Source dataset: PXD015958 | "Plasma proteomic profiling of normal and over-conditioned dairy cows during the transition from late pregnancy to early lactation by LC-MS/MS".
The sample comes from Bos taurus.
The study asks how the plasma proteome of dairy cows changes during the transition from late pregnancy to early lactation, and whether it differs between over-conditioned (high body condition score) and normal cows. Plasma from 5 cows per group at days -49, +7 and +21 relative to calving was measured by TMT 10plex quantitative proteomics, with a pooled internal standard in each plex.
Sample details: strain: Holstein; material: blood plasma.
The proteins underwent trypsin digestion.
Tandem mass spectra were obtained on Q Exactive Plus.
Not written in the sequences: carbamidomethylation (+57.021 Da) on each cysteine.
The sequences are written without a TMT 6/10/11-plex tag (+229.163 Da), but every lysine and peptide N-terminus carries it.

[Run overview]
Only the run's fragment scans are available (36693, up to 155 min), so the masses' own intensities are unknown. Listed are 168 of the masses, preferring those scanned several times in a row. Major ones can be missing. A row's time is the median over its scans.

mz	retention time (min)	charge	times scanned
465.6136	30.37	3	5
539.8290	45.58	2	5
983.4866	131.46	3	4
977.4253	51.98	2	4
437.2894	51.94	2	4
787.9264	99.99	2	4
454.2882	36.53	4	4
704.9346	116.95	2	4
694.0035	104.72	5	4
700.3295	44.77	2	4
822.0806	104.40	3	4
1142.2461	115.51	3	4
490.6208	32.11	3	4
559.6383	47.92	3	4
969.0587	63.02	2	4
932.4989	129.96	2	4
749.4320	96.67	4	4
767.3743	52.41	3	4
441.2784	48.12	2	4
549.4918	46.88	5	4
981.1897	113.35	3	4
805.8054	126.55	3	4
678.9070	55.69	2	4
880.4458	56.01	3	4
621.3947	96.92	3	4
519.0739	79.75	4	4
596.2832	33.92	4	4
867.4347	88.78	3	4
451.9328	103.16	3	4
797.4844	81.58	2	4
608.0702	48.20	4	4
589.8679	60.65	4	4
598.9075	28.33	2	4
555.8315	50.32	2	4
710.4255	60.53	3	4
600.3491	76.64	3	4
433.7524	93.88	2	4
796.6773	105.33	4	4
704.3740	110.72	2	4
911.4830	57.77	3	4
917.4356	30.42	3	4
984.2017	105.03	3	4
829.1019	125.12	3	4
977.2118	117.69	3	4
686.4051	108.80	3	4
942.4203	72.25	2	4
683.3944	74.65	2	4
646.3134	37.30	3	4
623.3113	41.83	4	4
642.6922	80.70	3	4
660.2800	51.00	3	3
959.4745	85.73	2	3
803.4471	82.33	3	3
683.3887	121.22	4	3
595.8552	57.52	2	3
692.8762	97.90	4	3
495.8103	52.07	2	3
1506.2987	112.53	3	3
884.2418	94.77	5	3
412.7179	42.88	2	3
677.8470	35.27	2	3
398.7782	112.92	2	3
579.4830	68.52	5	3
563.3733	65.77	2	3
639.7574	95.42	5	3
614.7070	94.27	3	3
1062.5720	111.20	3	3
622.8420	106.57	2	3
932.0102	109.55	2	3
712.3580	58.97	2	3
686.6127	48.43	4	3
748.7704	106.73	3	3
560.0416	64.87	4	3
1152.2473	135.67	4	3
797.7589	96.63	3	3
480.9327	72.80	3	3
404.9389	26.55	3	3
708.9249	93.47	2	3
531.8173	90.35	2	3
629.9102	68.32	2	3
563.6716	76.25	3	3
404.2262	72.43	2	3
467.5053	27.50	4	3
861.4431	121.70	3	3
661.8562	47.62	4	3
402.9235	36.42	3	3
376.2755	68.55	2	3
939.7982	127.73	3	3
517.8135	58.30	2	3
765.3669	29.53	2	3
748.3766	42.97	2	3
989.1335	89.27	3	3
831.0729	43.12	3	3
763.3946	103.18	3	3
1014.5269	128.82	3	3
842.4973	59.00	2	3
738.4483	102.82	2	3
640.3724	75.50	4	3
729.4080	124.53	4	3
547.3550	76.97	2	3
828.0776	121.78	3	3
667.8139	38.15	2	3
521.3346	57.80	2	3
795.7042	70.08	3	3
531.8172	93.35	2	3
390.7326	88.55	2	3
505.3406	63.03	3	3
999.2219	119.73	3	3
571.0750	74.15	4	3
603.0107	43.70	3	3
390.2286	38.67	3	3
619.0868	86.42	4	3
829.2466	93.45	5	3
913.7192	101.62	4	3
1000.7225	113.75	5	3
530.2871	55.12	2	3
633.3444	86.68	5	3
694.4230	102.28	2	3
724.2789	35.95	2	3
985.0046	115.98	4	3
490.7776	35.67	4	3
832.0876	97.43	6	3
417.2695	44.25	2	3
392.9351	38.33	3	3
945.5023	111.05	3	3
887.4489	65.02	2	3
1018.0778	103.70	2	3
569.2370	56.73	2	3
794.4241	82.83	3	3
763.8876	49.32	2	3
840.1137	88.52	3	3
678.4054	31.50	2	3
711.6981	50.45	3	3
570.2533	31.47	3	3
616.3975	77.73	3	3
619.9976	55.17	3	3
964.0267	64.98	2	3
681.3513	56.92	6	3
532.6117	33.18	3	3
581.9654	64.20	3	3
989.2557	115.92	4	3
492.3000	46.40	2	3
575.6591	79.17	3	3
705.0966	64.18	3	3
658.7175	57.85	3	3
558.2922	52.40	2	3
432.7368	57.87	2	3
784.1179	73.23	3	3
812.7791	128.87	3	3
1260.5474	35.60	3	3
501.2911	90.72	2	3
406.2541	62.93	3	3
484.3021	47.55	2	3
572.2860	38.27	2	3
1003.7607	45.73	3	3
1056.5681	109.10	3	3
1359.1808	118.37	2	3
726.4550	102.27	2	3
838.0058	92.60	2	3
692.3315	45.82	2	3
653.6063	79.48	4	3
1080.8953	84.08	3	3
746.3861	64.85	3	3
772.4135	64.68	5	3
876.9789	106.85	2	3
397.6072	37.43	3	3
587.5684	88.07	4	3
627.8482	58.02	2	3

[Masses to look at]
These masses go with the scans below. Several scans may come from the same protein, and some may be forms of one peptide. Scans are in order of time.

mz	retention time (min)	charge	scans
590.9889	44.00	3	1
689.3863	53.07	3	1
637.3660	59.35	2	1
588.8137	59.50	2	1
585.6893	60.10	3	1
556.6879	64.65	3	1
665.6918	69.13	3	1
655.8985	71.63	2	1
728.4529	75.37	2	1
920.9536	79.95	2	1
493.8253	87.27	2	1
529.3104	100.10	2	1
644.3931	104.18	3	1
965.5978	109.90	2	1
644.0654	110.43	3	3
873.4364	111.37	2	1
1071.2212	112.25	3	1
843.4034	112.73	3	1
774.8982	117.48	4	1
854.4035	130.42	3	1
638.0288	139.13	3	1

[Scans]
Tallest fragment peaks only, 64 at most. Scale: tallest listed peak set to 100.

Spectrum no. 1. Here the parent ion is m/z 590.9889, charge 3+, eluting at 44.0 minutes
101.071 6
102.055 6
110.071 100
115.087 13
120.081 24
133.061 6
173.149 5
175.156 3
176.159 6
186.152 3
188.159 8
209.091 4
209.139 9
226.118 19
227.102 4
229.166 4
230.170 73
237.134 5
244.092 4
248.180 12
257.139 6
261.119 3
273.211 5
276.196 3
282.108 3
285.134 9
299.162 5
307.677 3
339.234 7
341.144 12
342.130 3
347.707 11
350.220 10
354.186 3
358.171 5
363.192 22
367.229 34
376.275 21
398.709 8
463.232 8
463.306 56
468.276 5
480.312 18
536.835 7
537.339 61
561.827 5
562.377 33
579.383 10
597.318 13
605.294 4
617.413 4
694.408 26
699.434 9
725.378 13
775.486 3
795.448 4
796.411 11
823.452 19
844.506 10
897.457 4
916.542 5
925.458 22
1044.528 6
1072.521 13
Peak labels:
376.28 y1 +K
463.31 y2 +S
562.38 y3 +V
699.43 y4 +H
350.22 y4²⁺
367.23 b1 +H
468.28 b2 +T
597.32 b3 +E
299.16 b3²⁺
725.38 b4 +Q
363.19 b4²⁺
796.41 b5 +A
398.71 b5²⁺
925.46 b6 +E
463.23 b6²⁺
1072.52 b7 +F
605.29 b8²⁺ +H
354.19 b4-H2O²⁺
339.23 a1
897.46 a6
1044.53 a7
209.14 internal HV-CO
237.13 internal HV
257.14 internal FH-CO
285.13 internal FH
101.07 immonium Q
102.06 immonium E
110.07 immonium H
120.08 immonium F
230.17 intact tag
Best hit: HTEQAEFHVSK
Confidence in the match: firm

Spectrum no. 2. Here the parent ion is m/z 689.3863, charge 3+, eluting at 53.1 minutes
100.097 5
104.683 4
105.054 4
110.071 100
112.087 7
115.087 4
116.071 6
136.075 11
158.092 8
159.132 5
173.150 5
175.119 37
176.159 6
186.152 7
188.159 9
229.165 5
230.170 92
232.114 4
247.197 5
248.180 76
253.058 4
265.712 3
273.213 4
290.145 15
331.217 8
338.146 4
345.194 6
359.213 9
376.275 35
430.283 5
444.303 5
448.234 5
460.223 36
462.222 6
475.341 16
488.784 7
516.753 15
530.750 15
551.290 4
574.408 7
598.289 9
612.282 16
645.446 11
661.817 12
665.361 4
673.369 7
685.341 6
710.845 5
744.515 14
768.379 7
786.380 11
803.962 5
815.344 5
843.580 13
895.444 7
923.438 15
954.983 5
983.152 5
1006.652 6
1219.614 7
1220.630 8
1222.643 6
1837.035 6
Peak labels:
376.28 y1 +K
475.34 y2 +V
574.41 y3 +V
645.45 y4 +A
744.52 y5 +V
843.58 y6 +V
1006.65 y7 +Y
803.96 y12²⁺
345.19 b1 +D
460.22 b2 +D
786.38 b5 +PQT
923.44 b6 +H
462.22 b6²⁺
530.75 b7²⁺ +H
612.28 b8²⁺ +Y
661.82 b9²⁺ +V
895.44 a6
110.07 immonium H
136.08 immonium Y
230.17 intact tag
Best hit: DDPQTHHYVVAVVK
Confidence in the match: firm

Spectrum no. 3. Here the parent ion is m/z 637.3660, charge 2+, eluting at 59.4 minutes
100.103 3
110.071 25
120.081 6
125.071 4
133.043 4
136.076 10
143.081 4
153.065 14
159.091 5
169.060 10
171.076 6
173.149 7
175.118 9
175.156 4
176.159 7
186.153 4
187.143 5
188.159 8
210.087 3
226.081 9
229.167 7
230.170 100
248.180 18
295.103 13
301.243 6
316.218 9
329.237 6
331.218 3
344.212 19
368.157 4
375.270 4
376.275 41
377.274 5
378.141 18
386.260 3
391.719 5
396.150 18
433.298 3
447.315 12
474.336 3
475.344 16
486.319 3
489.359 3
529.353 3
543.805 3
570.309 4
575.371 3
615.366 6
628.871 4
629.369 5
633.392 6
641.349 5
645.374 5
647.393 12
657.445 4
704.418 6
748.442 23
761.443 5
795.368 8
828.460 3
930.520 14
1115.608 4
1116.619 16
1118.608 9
Peak labels:
376.28 y1 +K
447.32 y2 +A
633.39 y3 +W
704.42 y4 +A
930.52 y6 +PE
344.21 b1 +N
570.31 b3 +PE
641.35 b4 +A
316.22 a1
159.09 immonium W
230.17 intact tag
Best hit: NPEAWAK
Confidence in the match: firm

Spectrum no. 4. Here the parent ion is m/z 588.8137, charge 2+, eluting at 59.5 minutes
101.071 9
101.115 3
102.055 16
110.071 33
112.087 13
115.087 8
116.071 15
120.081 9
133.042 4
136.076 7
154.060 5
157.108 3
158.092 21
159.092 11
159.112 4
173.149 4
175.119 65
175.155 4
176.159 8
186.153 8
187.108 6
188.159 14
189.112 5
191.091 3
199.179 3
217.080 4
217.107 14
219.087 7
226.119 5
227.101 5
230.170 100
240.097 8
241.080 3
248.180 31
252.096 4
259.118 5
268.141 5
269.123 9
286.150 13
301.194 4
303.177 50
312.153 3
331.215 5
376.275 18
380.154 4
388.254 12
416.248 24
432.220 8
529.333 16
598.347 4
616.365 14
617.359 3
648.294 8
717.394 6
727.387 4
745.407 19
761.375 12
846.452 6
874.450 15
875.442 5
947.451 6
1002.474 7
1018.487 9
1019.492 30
Peak labels:
175.12 y1 +R
303.18 y2 +Q
432.22 y3 +E
648.29 y5 +SE
761.38 y6 +L
416.25 b1 +W
529.33 b2 +L
616.37 b3 +S
745.41 b4 +E
874.45 b5 +E
157.11 y1-H2O
158.09 y1-NH3
286.15 y2-NH3
388.25 a1
846.45 a5
101.07 immonium Q
102.06 immonium E
112.09 immonium R-NH3
159.09 immonium W
230.17 intact tag
Best hit: WLSEEQR
Confidence in the match: firm

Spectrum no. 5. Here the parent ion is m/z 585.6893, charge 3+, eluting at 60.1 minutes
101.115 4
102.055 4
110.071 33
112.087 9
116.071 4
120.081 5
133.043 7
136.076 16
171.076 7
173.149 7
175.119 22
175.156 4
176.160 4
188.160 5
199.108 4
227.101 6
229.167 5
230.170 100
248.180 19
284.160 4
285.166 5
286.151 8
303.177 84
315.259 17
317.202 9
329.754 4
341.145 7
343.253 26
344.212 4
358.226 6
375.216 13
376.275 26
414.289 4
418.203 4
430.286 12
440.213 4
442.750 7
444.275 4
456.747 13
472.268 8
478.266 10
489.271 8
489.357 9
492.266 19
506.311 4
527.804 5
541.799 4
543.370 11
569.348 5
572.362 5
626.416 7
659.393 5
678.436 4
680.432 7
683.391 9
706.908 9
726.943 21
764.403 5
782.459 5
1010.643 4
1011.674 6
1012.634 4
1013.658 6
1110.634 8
Peak labels:
175.12 y1 +R
303.18 y2 +Q
418.20 y3 +D
706.91 y10²⁺
343.25 b1 +L
569.35 b3 +PE
683.39 b4 +N
782.46 b5 +V
726.94 b9²⁺
285.17 y2-H2O
286.15 y2-NH3
315.26 a1
341.15 internal PEN
440.21 internal PENV
572.36 internal VKD
102.06 immonium E
112.09 immonium R-NH3
230.17 intact tag
Best hit: LPENVVVKDQR
Confidence in the match: firm

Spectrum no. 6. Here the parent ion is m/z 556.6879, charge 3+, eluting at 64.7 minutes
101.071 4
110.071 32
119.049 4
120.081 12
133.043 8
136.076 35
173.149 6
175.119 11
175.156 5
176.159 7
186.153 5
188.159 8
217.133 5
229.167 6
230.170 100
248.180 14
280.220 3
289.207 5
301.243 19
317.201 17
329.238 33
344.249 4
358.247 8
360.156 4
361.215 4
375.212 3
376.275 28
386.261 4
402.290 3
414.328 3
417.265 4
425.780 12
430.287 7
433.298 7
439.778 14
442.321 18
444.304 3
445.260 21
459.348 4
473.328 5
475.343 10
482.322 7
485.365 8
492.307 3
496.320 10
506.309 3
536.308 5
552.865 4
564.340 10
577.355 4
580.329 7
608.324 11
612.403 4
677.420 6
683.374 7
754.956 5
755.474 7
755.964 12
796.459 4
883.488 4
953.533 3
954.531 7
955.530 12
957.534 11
Peak labels:
376.28 y1 +K
433.30 y2 +G
564.34 y3 +M
677.42 y4 +I
361.22 y7³⁺ +QYL
358.25 b2²⁺ +KQ
439.78 b3²⁺ +Y
496.32 b4²⁺ +L
552.87 b5²⁺ +I
101.07 immonium Q
136.08 immonium Y
230.17 intact tag
Best hit: KQYLIMGK
Confidence in the match: firm

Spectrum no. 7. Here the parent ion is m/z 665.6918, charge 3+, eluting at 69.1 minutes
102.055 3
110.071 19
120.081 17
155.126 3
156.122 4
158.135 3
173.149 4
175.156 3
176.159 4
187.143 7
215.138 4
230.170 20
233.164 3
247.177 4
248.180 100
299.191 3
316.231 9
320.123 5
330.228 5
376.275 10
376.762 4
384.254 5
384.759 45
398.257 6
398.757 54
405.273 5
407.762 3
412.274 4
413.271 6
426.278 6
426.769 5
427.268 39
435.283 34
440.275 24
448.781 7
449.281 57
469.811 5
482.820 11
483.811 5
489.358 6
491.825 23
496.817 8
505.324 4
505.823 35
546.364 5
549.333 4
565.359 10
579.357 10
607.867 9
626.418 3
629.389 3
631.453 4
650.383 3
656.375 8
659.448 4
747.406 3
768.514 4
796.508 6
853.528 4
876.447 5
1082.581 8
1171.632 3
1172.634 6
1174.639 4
Peak labels:
376.28 y1 +K
489.36 y2 +L
626.42 y3 +H
747.41 b5
876.45 b6 +E
412.27 b2-H2O
102.06 immonium E
110.07 immonium H
120.08 immonium F
230.17 intact tag
Best hit: ISTSEEVCSFHLK
Confidence in the match: good

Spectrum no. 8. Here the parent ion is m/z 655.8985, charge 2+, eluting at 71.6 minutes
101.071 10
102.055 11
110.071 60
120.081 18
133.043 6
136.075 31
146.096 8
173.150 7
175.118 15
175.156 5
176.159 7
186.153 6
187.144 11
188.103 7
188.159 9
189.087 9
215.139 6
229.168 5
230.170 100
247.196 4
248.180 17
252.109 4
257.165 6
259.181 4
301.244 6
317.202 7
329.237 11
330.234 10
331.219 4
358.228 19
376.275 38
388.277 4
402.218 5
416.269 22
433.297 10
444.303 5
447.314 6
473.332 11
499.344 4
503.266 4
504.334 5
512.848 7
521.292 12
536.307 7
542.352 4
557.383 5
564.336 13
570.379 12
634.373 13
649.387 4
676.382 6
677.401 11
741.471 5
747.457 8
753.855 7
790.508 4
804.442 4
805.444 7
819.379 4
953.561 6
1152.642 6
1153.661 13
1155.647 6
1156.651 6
Compared with scan 6, the neutral mass is about 357.26 Da lighter. The peaks in common include scan 6's y1, y2 and y3.
Peak labels:
376.28 y1 +K
433.30 y2 +G
564.34 y3 +M
790.51 y5 +LI
953.56 y6 +Y
358.23 b1 +Q
521.29 b2 +Y
634.37 b3 +L
747.46 b4 +I
416.27 y2-NH3
330.23 a1
101.07 immonium Q
136.08 immonium Y
230.17 intact tag
Best hit: QYLIMGK
Confidence in the match: firm

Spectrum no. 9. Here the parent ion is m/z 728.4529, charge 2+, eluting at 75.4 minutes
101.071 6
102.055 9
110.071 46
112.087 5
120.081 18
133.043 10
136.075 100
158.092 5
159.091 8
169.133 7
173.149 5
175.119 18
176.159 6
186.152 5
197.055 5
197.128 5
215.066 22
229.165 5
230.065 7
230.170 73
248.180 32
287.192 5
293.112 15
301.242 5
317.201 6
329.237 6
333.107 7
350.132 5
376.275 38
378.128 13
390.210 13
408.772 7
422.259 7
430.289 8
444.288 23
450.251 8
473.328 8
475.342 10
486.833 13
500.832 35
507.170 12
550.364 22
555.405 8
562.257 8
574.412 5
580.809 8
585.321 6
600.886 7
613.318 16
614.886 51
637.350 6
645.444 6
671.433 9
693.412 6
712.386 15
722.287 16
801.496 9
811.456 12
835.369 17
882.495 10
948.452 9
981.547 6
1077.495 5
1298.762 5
Peak labels:
376.28 y1 +K
475.34 y2 +V
574.41 y3 +V
645.44 y4 +A
287.19 b1 +G
450.25 b2 +Y
613.32 b3 +Y
712.39 b4 +V
811.46 b5 +V
882.50 b6 +A
981.55 b7 +V
422.26 a2
585.32 a3
136.08 immonium Y
230.17 intact tag
Best hit: GYYVVAVVK
Confidence in the match: firm

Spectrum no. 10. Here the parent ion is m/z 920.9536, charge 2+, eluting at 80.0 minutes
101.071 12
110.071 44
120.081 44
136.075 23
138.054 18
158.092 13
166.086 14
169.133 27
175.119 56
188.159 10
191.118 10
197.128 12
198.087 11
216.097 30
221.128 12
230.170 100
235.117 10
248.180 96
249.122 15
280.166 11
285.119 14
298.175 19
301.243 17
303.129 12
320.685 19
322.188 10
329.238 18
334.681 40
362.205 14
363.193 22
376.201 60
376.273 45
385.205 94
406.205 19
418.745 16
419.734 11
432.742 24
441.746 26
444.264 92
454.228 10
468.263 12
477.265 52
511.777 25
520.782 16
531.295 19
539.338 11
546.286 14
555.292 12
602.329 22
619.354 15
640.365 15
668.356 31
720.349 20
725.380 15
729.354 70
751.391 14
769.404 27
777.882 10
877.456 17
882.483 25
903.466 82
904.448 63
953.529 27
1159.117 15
Peak labels:
166.09 y1 +F
329.24 b1 +V
444.26 b2 +D
531.30 b3 +S
668.36 b4 +H
769.40 b5 +T
882.48 b6 +L
953.53 b7 +A
477.27 b7²⁺
520.78 b8²⁺ +S
729.35 b12²⁺
751.39 b5-H2O
468.26 b7-H2O²⁺
511.78 b8-H2O²⁺
555.29 b9-H2O²⁺
720.35 b12-H2O²⁺
301.24 a1
640.37 a4
285.12 internal SNT-H2O
303.13 internal SNT
110.07 immonium H
120.08 immonium F
230.17 intact tag
Best hit: VDSHTLASSNTDFAF
Confidence in the match: firm

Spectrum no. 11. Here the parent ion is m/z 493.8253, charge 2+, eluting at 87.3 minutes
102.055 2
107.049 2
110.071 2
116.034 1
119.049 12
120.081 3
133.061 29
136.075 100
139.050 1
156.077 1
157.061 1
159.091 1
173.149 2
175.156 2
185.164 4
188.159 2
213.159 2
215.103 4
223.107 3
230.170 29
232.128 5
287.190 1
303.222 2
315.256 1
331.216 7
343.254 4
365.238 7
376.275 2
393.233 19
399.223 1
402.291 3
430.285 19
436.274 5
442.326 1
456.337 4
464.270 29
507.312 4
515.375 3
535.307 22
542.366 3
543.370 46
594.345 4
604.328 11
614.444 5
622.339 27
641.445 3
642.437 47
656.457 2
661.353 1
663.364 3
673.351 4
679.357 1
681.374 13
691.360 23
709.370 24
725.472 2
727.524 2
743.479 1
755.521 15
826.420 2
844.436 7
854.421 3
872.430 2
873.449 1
Peak labels:
133.06 y1 +N
232.13 y2 +V
331.22 b1 +T
430.29 b2 +V
543.37 b3 +L
642.44 b4 +V
755.52 b5 +L
116.03 y1-NH3
215.10 y2-NH3
303.22 a1
402.29 a2
515.38 a3
614.44 a4
727.52 a5
230.17 intact tag
Best hit: TVLVLVN
Confidence in the match: firm

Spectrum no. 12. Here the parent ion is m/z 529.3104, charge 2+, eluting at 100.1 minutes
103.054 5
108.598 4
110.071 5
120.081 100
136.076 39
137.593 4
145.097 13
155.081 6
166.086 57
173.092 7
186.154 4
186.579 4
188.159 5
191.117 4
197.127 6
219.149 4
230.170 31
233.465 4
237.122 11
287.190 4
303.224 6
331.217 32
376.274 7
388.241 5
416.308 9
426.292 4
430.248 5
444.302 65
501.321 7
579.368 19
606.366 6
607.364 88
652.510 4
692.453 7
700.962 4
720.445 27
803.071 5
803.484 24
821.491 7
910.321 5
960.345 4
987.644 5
Peak labels:
166.09 y1 +F
237.12 y2 +A
331.22 b1 +T
444.30 b2 +L
607.36 b3 +Y
720.45 b4 +L
821.49 b5 +T
426.29 b2-H2O
803.48 b5-H2O
303.22 a1
416.31 a2
579.37 a3
692.45 a4
145.10 internal TA-CO
155.08 internal TA-H2O
173.09 internal TA
120.08 immonium F
136.08 immonium Y
230.17 intact tag
Best hit: TLYLTAF
Confidence in the match: firm

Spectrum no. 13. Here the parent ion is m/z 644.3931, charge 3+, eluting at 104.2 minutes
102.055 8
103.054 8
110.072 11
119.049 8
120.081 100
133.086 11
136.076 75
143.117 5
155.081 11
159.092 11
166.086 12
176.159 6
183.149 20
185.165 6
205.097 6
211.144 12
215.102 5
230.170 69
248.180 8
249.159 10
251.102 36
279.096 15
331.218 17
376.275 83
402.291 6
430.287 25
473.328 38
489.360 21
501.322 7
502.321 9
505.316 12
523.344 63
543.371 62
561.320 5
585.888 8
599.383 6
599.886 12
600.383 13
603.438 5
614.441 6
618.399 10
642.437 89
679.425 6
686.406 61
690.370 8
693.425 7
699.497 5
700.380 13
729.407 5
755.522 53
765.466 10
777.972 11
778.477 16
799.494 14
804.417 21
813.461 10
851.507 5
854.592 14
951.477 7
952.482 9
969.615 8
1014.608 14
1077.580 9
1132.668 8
Against scan 11, the neutral mass is about 944.52 Da heavier. Shared peaks include scan 11's b1, b2, b3, b4 and b5. Moved by the same mass: scan 11's y1 to 1077.58 (y6 here).
Peak labels:
376.28 y1 +K
523.34 y2 +F
686.41 y3 +Y
799.49 y4 +I
1077.58 y6 +N(+0.98)Y
331.22 b1 +T
430.29 b2 +V
543.37 b3 +L
642.44 b4 +V
755.52 b5 +L
854.59 b6 +V
969.62 b7 +N(+0.98)
1132.67 b8 +Y
402.29 a2
614.44 a4
215.10 internal VN(+0.98)
251.10 internal N(+0.98)Y-CO
279.10 internal N(+0.98)Y
120.08 immonium F
136.08 immonium Y
230.17 intact tag
Best hit: TVLVLVN(+0.98)YIYFK
Confidence in the match: firm

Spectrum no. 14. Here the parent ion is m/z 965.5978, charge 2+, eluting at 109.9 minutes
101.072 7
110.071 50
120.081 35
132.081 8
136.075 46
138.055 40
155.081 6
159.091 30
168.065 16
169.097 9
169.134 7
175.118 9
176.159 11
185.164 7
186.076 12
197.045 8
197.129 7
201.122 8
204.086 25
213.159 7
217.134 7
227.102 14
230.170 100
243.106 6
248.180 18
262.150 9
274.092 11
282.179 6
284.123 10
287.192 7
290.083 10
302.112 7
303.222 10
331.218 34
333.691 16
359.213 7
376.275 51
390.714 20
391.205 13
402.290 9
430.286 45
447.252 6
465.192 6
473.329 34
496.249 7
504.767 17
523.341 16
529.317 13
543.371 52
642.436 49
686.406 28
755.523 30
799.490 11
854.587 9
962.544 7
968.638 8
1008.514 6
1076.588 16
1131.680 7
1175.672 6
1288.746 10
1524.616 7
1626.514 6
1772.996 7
Against scan 13, this peptide measures about 0.98 Da lighter. Recurring here: scan 13's b3, b4, b5, b6, y1, y2, y3 and y4. Shifted by that mass: scan 13's b7 to 968.64, b8 to 1131.68, y6 to 1076.59.
Peak labels:
376.28 y1 +K
523.34 y2 +F
686.41 y3 +Y
799.49 y4 +I
962.54 y5 +Y
1076.59 y6 +N
1175.67 y7 +V
1288.75 y8 +L
331.22 b1 +T
430.29 b2 +V
543.37 b3 +L
642.44 b4 +V
755.52 b5 +L
854.59 b6 +V
968.64 b7 +N
1131.68 b8 +Y
303.22 a1
402.29 a2
185.16 internal VL-CO
213.16 internal VL
120.08 immonium F
136.08 immonium Y
230.17 intact tag
Best hit: TVLVLVNYIYFK
Confidence in the match: firm

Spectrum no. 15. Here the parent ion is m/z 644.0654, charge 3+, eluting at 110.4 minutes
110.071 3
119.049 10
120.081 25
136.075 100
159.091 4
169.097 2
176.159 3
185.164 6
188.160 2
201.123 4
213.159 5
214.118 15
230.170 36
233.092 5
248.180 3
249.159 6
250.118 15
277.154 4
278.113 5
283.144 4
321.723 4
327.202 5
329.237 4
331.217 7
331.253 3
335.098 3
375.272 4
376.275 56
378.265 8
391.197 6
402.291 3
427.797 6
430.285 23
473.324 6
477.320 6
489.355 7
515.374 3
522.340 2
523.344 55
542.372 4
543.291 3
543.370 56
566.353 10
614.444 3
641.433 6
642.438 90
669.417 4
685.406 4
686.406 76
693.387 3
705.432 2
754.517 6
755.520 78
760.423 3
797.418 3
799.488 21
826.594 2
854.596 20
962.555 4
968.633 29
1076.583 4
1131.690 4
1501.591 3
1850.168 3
Same neutral mass as scan 14, in a different charge state. Recurring here: scan 14's b6, b7, b8, y1, y2, y3, y4 and y5.
Peak labels:
376.28 y1 +K
523.34 y2 +F
686.41 y3 +Y
799.49 y4 +I
962.56 y5 +Y
331.22 b1 +T
430.29 b2 +V
543.37 b3 +L
642.44 b4 +V
755.52 b5 +L
854.60 b6 +V
968.63 b7 +N
1131.69 b8 +Y
402.29 a2
515.37 a3
614.44 a4
826.59 a6
185.16 internal VL-CO
213.16 internal VL
214.12 internal VN
249.16 internal YI-CO
250.12 internal NY-CO
277.15 internal YI
278.11 internal NY
327.20 internal LVN
391.20 internal NYI
120.08 immonium F
136.08 immonium Y
230.17 intact tag
Best hit: TVLVLVNYIYFK
Confidence in the match: firm

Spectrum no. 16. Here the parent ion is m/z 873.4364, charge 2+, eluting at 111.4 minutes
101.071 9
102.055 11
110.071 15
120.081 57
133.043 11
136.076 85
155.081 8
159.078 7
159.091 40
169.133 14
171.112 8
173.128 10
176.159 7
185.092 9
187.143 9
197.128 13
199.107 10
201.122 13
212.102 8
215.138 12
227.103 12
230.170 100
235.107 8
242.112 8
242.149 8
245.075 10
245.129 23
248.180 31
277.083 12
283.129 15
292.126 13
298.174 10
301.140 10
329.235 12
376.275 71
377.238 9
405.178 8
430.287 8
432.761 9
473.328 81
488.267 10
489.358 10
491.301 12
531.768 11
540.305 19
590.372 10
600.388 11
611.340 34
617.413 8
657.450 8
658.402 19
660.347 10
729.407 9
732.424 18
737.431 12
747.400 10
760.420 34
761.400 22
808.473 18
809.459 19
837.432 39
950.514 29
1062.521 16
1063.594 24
Peak labels: none
Best hit: no confident match

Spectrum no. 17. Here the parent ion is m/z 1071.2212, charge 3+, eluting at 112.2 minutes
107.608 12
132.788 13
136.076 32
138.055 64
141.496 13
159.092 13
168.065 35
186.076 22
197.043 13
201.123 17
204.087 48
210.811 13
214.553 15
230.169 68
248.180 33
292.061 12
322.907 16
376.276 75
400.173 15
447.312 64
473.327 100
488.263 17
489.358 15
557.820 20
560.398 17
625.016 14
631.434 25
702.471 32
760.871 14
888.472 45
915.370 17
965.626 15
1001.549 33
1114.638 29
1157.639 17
Peak labels:
376.28 y1 +K
447.31 y2 +A
560.40 y3 +I
631.43 y4 +A
702.47 y5 +A
888.47 b7
1001.55 b8 +I
1114.64 b9 +L
159.09 immonium W
230.17 intact tag
Best hit: WSALSGGILACTVEESTEDCIAAIAK as its M+1 isotope
Confidence in the match: good

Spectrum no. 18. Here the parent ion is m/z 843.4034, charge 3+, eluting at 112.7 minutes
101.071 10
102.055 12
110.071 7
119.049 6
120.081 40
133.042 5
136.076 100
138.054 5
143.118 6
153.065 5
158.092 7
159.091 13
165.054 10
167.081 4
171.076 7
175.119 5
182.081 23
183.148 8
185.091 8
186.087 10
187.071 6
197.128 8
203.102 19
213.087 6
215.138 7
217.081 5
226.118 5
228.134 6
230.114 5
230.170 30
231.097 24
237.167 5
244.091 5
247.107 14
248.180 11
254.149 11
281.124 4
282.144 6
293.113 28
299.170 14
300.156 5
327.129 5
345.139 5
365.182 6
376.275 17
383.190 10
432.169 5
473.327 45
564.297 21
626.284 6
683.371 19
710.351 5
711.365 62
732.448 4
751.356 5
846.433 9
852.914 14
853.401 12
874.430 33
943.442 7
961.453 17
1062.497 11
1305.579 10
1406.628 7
Peak labels:
182.08 y1 +Y
564.30 b4
711.37 b5 +F
874.43 b6 +Y
961.45 b7 +S
1062.50 b8 +T
1305.58 b10 +QD
1406.63 b11 +T
293.11 y2-H2O
943.44 b7-H2O
683.37 a5
846.43 a6
158.09 internal NA-CO
186.09 internal NA
187.07 internal EG
197.13 internal TI-H2O
203.10 internal TE-CO
213.09 internal TE-H2O
215.14 internal TI
217.08 internal DT
228.13 internal IN
230.11 internal TQ
231.10 internal TE
244.09 internal QD
282.14 internal IEG-H2O
299.17 internal INA
300.16 internal IEG
327.13 internal TQD-H2O
345.14 internal TQD
432.17 internal STQD
101.07 immonium Q
102.06 immonium E
120.08 immonium F
136.08 immonium Y
230.17 intact tag
Best hit: YGGGFYSTQDTINAIEGLTEY
Confidence in the match: good

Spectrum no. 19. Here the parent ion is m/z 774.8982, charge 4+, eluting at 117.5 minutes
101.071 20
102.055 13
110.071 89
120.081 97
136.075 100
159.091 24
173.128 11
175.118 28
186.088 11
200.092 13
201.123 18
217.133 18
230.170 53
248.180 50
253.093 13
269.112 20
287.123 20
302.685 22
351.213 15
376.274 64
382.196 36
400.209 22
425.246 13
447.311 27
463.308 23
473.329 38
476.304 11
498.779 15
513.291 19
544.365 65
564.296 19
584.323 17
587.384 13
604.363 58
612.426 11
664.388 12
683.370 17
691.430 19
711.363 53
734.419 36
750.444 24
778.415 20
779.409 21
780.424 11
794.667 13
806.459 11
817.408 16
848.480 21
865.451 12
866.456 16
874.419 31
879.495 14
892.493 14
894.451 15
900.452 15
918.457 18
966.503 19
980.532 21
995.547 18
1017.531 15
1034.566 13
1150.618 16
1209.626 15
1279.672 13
Relative to scan 18, the neutral mass is about 568.38 Da heavier. Recurring here: that scan's b4, b5 and b6. Moved by the same mass: scan 18's y1 to 750.44 (y6 here).
Peak labels:
175.12 y1 +R
587.38 y5
750.44 y6 +Y
879.50 y7 +E
980.53 y8 +T
1150.62 y10 +GL
1279.67 y11 +E
564.30 b4
711.36 b5 +F
874.42 b6 +Y
780.42 y14-H2O²⁺
683.37 a5
101.07 immonium Q
102.06 immonium E
120.08 immonium F
136.08 immonium Y
230.17 intact tag
Best hit: YGGGFYSTQDTINAIEGLTEYSLLVR
Confidence in the match: good

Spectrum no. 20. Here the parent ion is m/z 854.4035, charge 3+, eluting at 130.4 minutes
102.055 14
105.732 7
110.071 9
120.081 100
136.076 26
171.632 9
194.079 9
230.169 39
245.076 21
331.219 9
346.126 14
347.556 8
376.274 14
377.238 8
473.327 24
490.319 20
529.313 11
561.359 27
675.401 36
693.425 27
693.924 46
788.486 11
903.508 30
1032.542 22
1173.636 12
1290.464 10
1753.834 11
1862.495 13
Peak labels:
377.24 b1 +F
490.32 b2 +L
561.36 b3 +A
675.40 b4 +N
788.49 b5 +L
903.51 b6 +D
245.08 internal DE
346.13 internal TED
102.06 immonium E
120.08 immonium F
230.17 intact tag
Best hit: FLANLDEFTEDIFLNGCENA
Confidence in the match: good

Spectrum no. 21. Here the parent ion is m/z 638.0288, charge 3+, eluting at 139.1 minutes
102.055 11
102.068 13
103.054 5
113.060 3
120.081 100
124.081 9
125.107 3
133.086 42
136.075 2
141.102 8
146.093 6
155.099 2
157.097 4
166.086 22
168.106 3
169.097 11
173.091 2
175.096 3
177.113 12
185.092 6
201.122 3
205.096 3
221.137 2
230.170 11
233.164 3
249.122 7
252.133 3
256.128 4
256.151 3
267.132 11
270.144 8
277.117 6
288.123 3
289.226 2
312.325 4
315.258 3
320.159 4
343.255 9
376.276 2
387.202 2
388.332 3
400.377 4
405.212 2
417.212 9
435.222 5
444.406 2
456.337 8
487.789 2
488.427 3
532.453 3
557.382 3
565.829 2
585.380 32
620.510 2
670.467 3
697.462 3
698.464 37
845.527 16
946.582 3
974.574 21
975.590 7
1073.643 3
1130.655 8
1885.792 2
Peak labels:
166.09 y1 +F
267.13 y2 +T
435.22 y4 +PA
343.26 b1 +I
456.34 b2 +I
585.38 b3 +E
698.46 b4 +L
845.53 b5 +F
974.57 b6 +E
1073.64 b7 +V
1130.66 b8 +G
249.12 y2-H2O
320.16 y3-H2O
417.21 y4-H2O
315.26 a1
557.38 a3
670.47 a4
946.58 a6
141.10 internal PA-CO
157.10 internal VG
169.10 internal PA
173.09 internal AT
185.09 internal SP
201.12 internal LS
205.10 internal GF
252.13 internal PAT-H2O
256.13 internal SPA
270.14 internal PAT
277.12 internal FE
405.21 internal GFLS
102.06 immonium E
120.08 immonium F
230.17 intact tag
Best hit: IIELFEVGFLSPATF
Confidence in the match: firm

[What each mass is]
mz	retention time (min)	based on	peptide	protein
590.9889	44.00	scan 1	HTEQAEFHVSK	SERPINA3-5
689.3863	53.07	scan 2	DDPQTHHYVVAVVK	INHCA
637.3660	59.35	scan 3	NPEAWAK	INHCA
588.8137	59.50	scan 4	WLSEEQR	Complement C5 (F1MY85)
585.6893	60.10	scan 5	LPENVVVKDQR	SERPINA3-5
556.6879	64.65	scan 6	KQYLIMGK	Complement C5 (F1MY85)
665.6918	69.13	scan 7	ISTSEEVCSFHLK	Complement C5 (F1MY85)
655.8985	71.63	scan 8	QYLIMGK	Complement C5 (F1MY85)
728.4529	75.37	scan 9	GYYVVAVVK	INHCA
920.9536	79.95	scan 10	VDSHTLASSNTDFAF	SERPINA3-5
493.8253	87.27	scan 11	TVLVLVN	SERPINA3-5 (or a close relative)
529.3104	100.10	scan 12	TLYLTAF	Complement C5 (F1MY85)
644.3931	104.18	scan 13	TVLVLVN(+0.98)YIYFK	SERPINA3-5
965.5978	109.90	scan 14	TVLVLVNYIYFK	SERPINA3-5
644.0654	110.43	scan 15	TVLVLVNYIYFK	SERPINA3-5
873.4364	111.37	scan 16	not assigned	-
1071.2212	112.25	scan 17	WSALSGGILACTVEESTEDCIAAIAK as its M+1 isotope	INHCA
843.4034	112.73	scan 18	YGGGFYSTQDTINAIEGLTEY	Complement C5 (F1MY85)
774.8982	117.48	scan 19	YGGGFYSTQDTINAIEGLTEYSLLVR	Complement C5 (F1MY85)
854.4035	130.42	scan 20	FLANLDEFTEDIFLNGCENA	Complement C5 (F1MY85)
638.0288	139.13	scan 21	IIELFEVGFLSPATF	Complement C5 (F1MY85)

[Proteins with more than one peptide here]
- Scans 1, 5, 10, 11, 13, 14 and 15: 5 peptides of Serpin A3-5 (SERPINA3-5, A2I7N1). These scans cover residues 25-35, 38-52, 197-208 and 219-229 of its 411 residues. 1 of the peptides could also come from a close relative.
- Scans 2, 3, 9 and 17: 4 peptides of Inhibitor of carbonic anhydrase (INHCA, A0A3Q1MUV9). These scans cover residues 108-121, 379-404, 453-461 and 576-582 of its 708 residues.
- Scans 4, 6, 7, 8, 12, 18, 19, 20 and 21: 9 peptides of Complement C5 (C5, F1MY85). These scans cover residues 1141-1147, 1273-1305, 1369-1381, 1477-1491, 1613-1620 and 1658-1677 of its 1677 residues.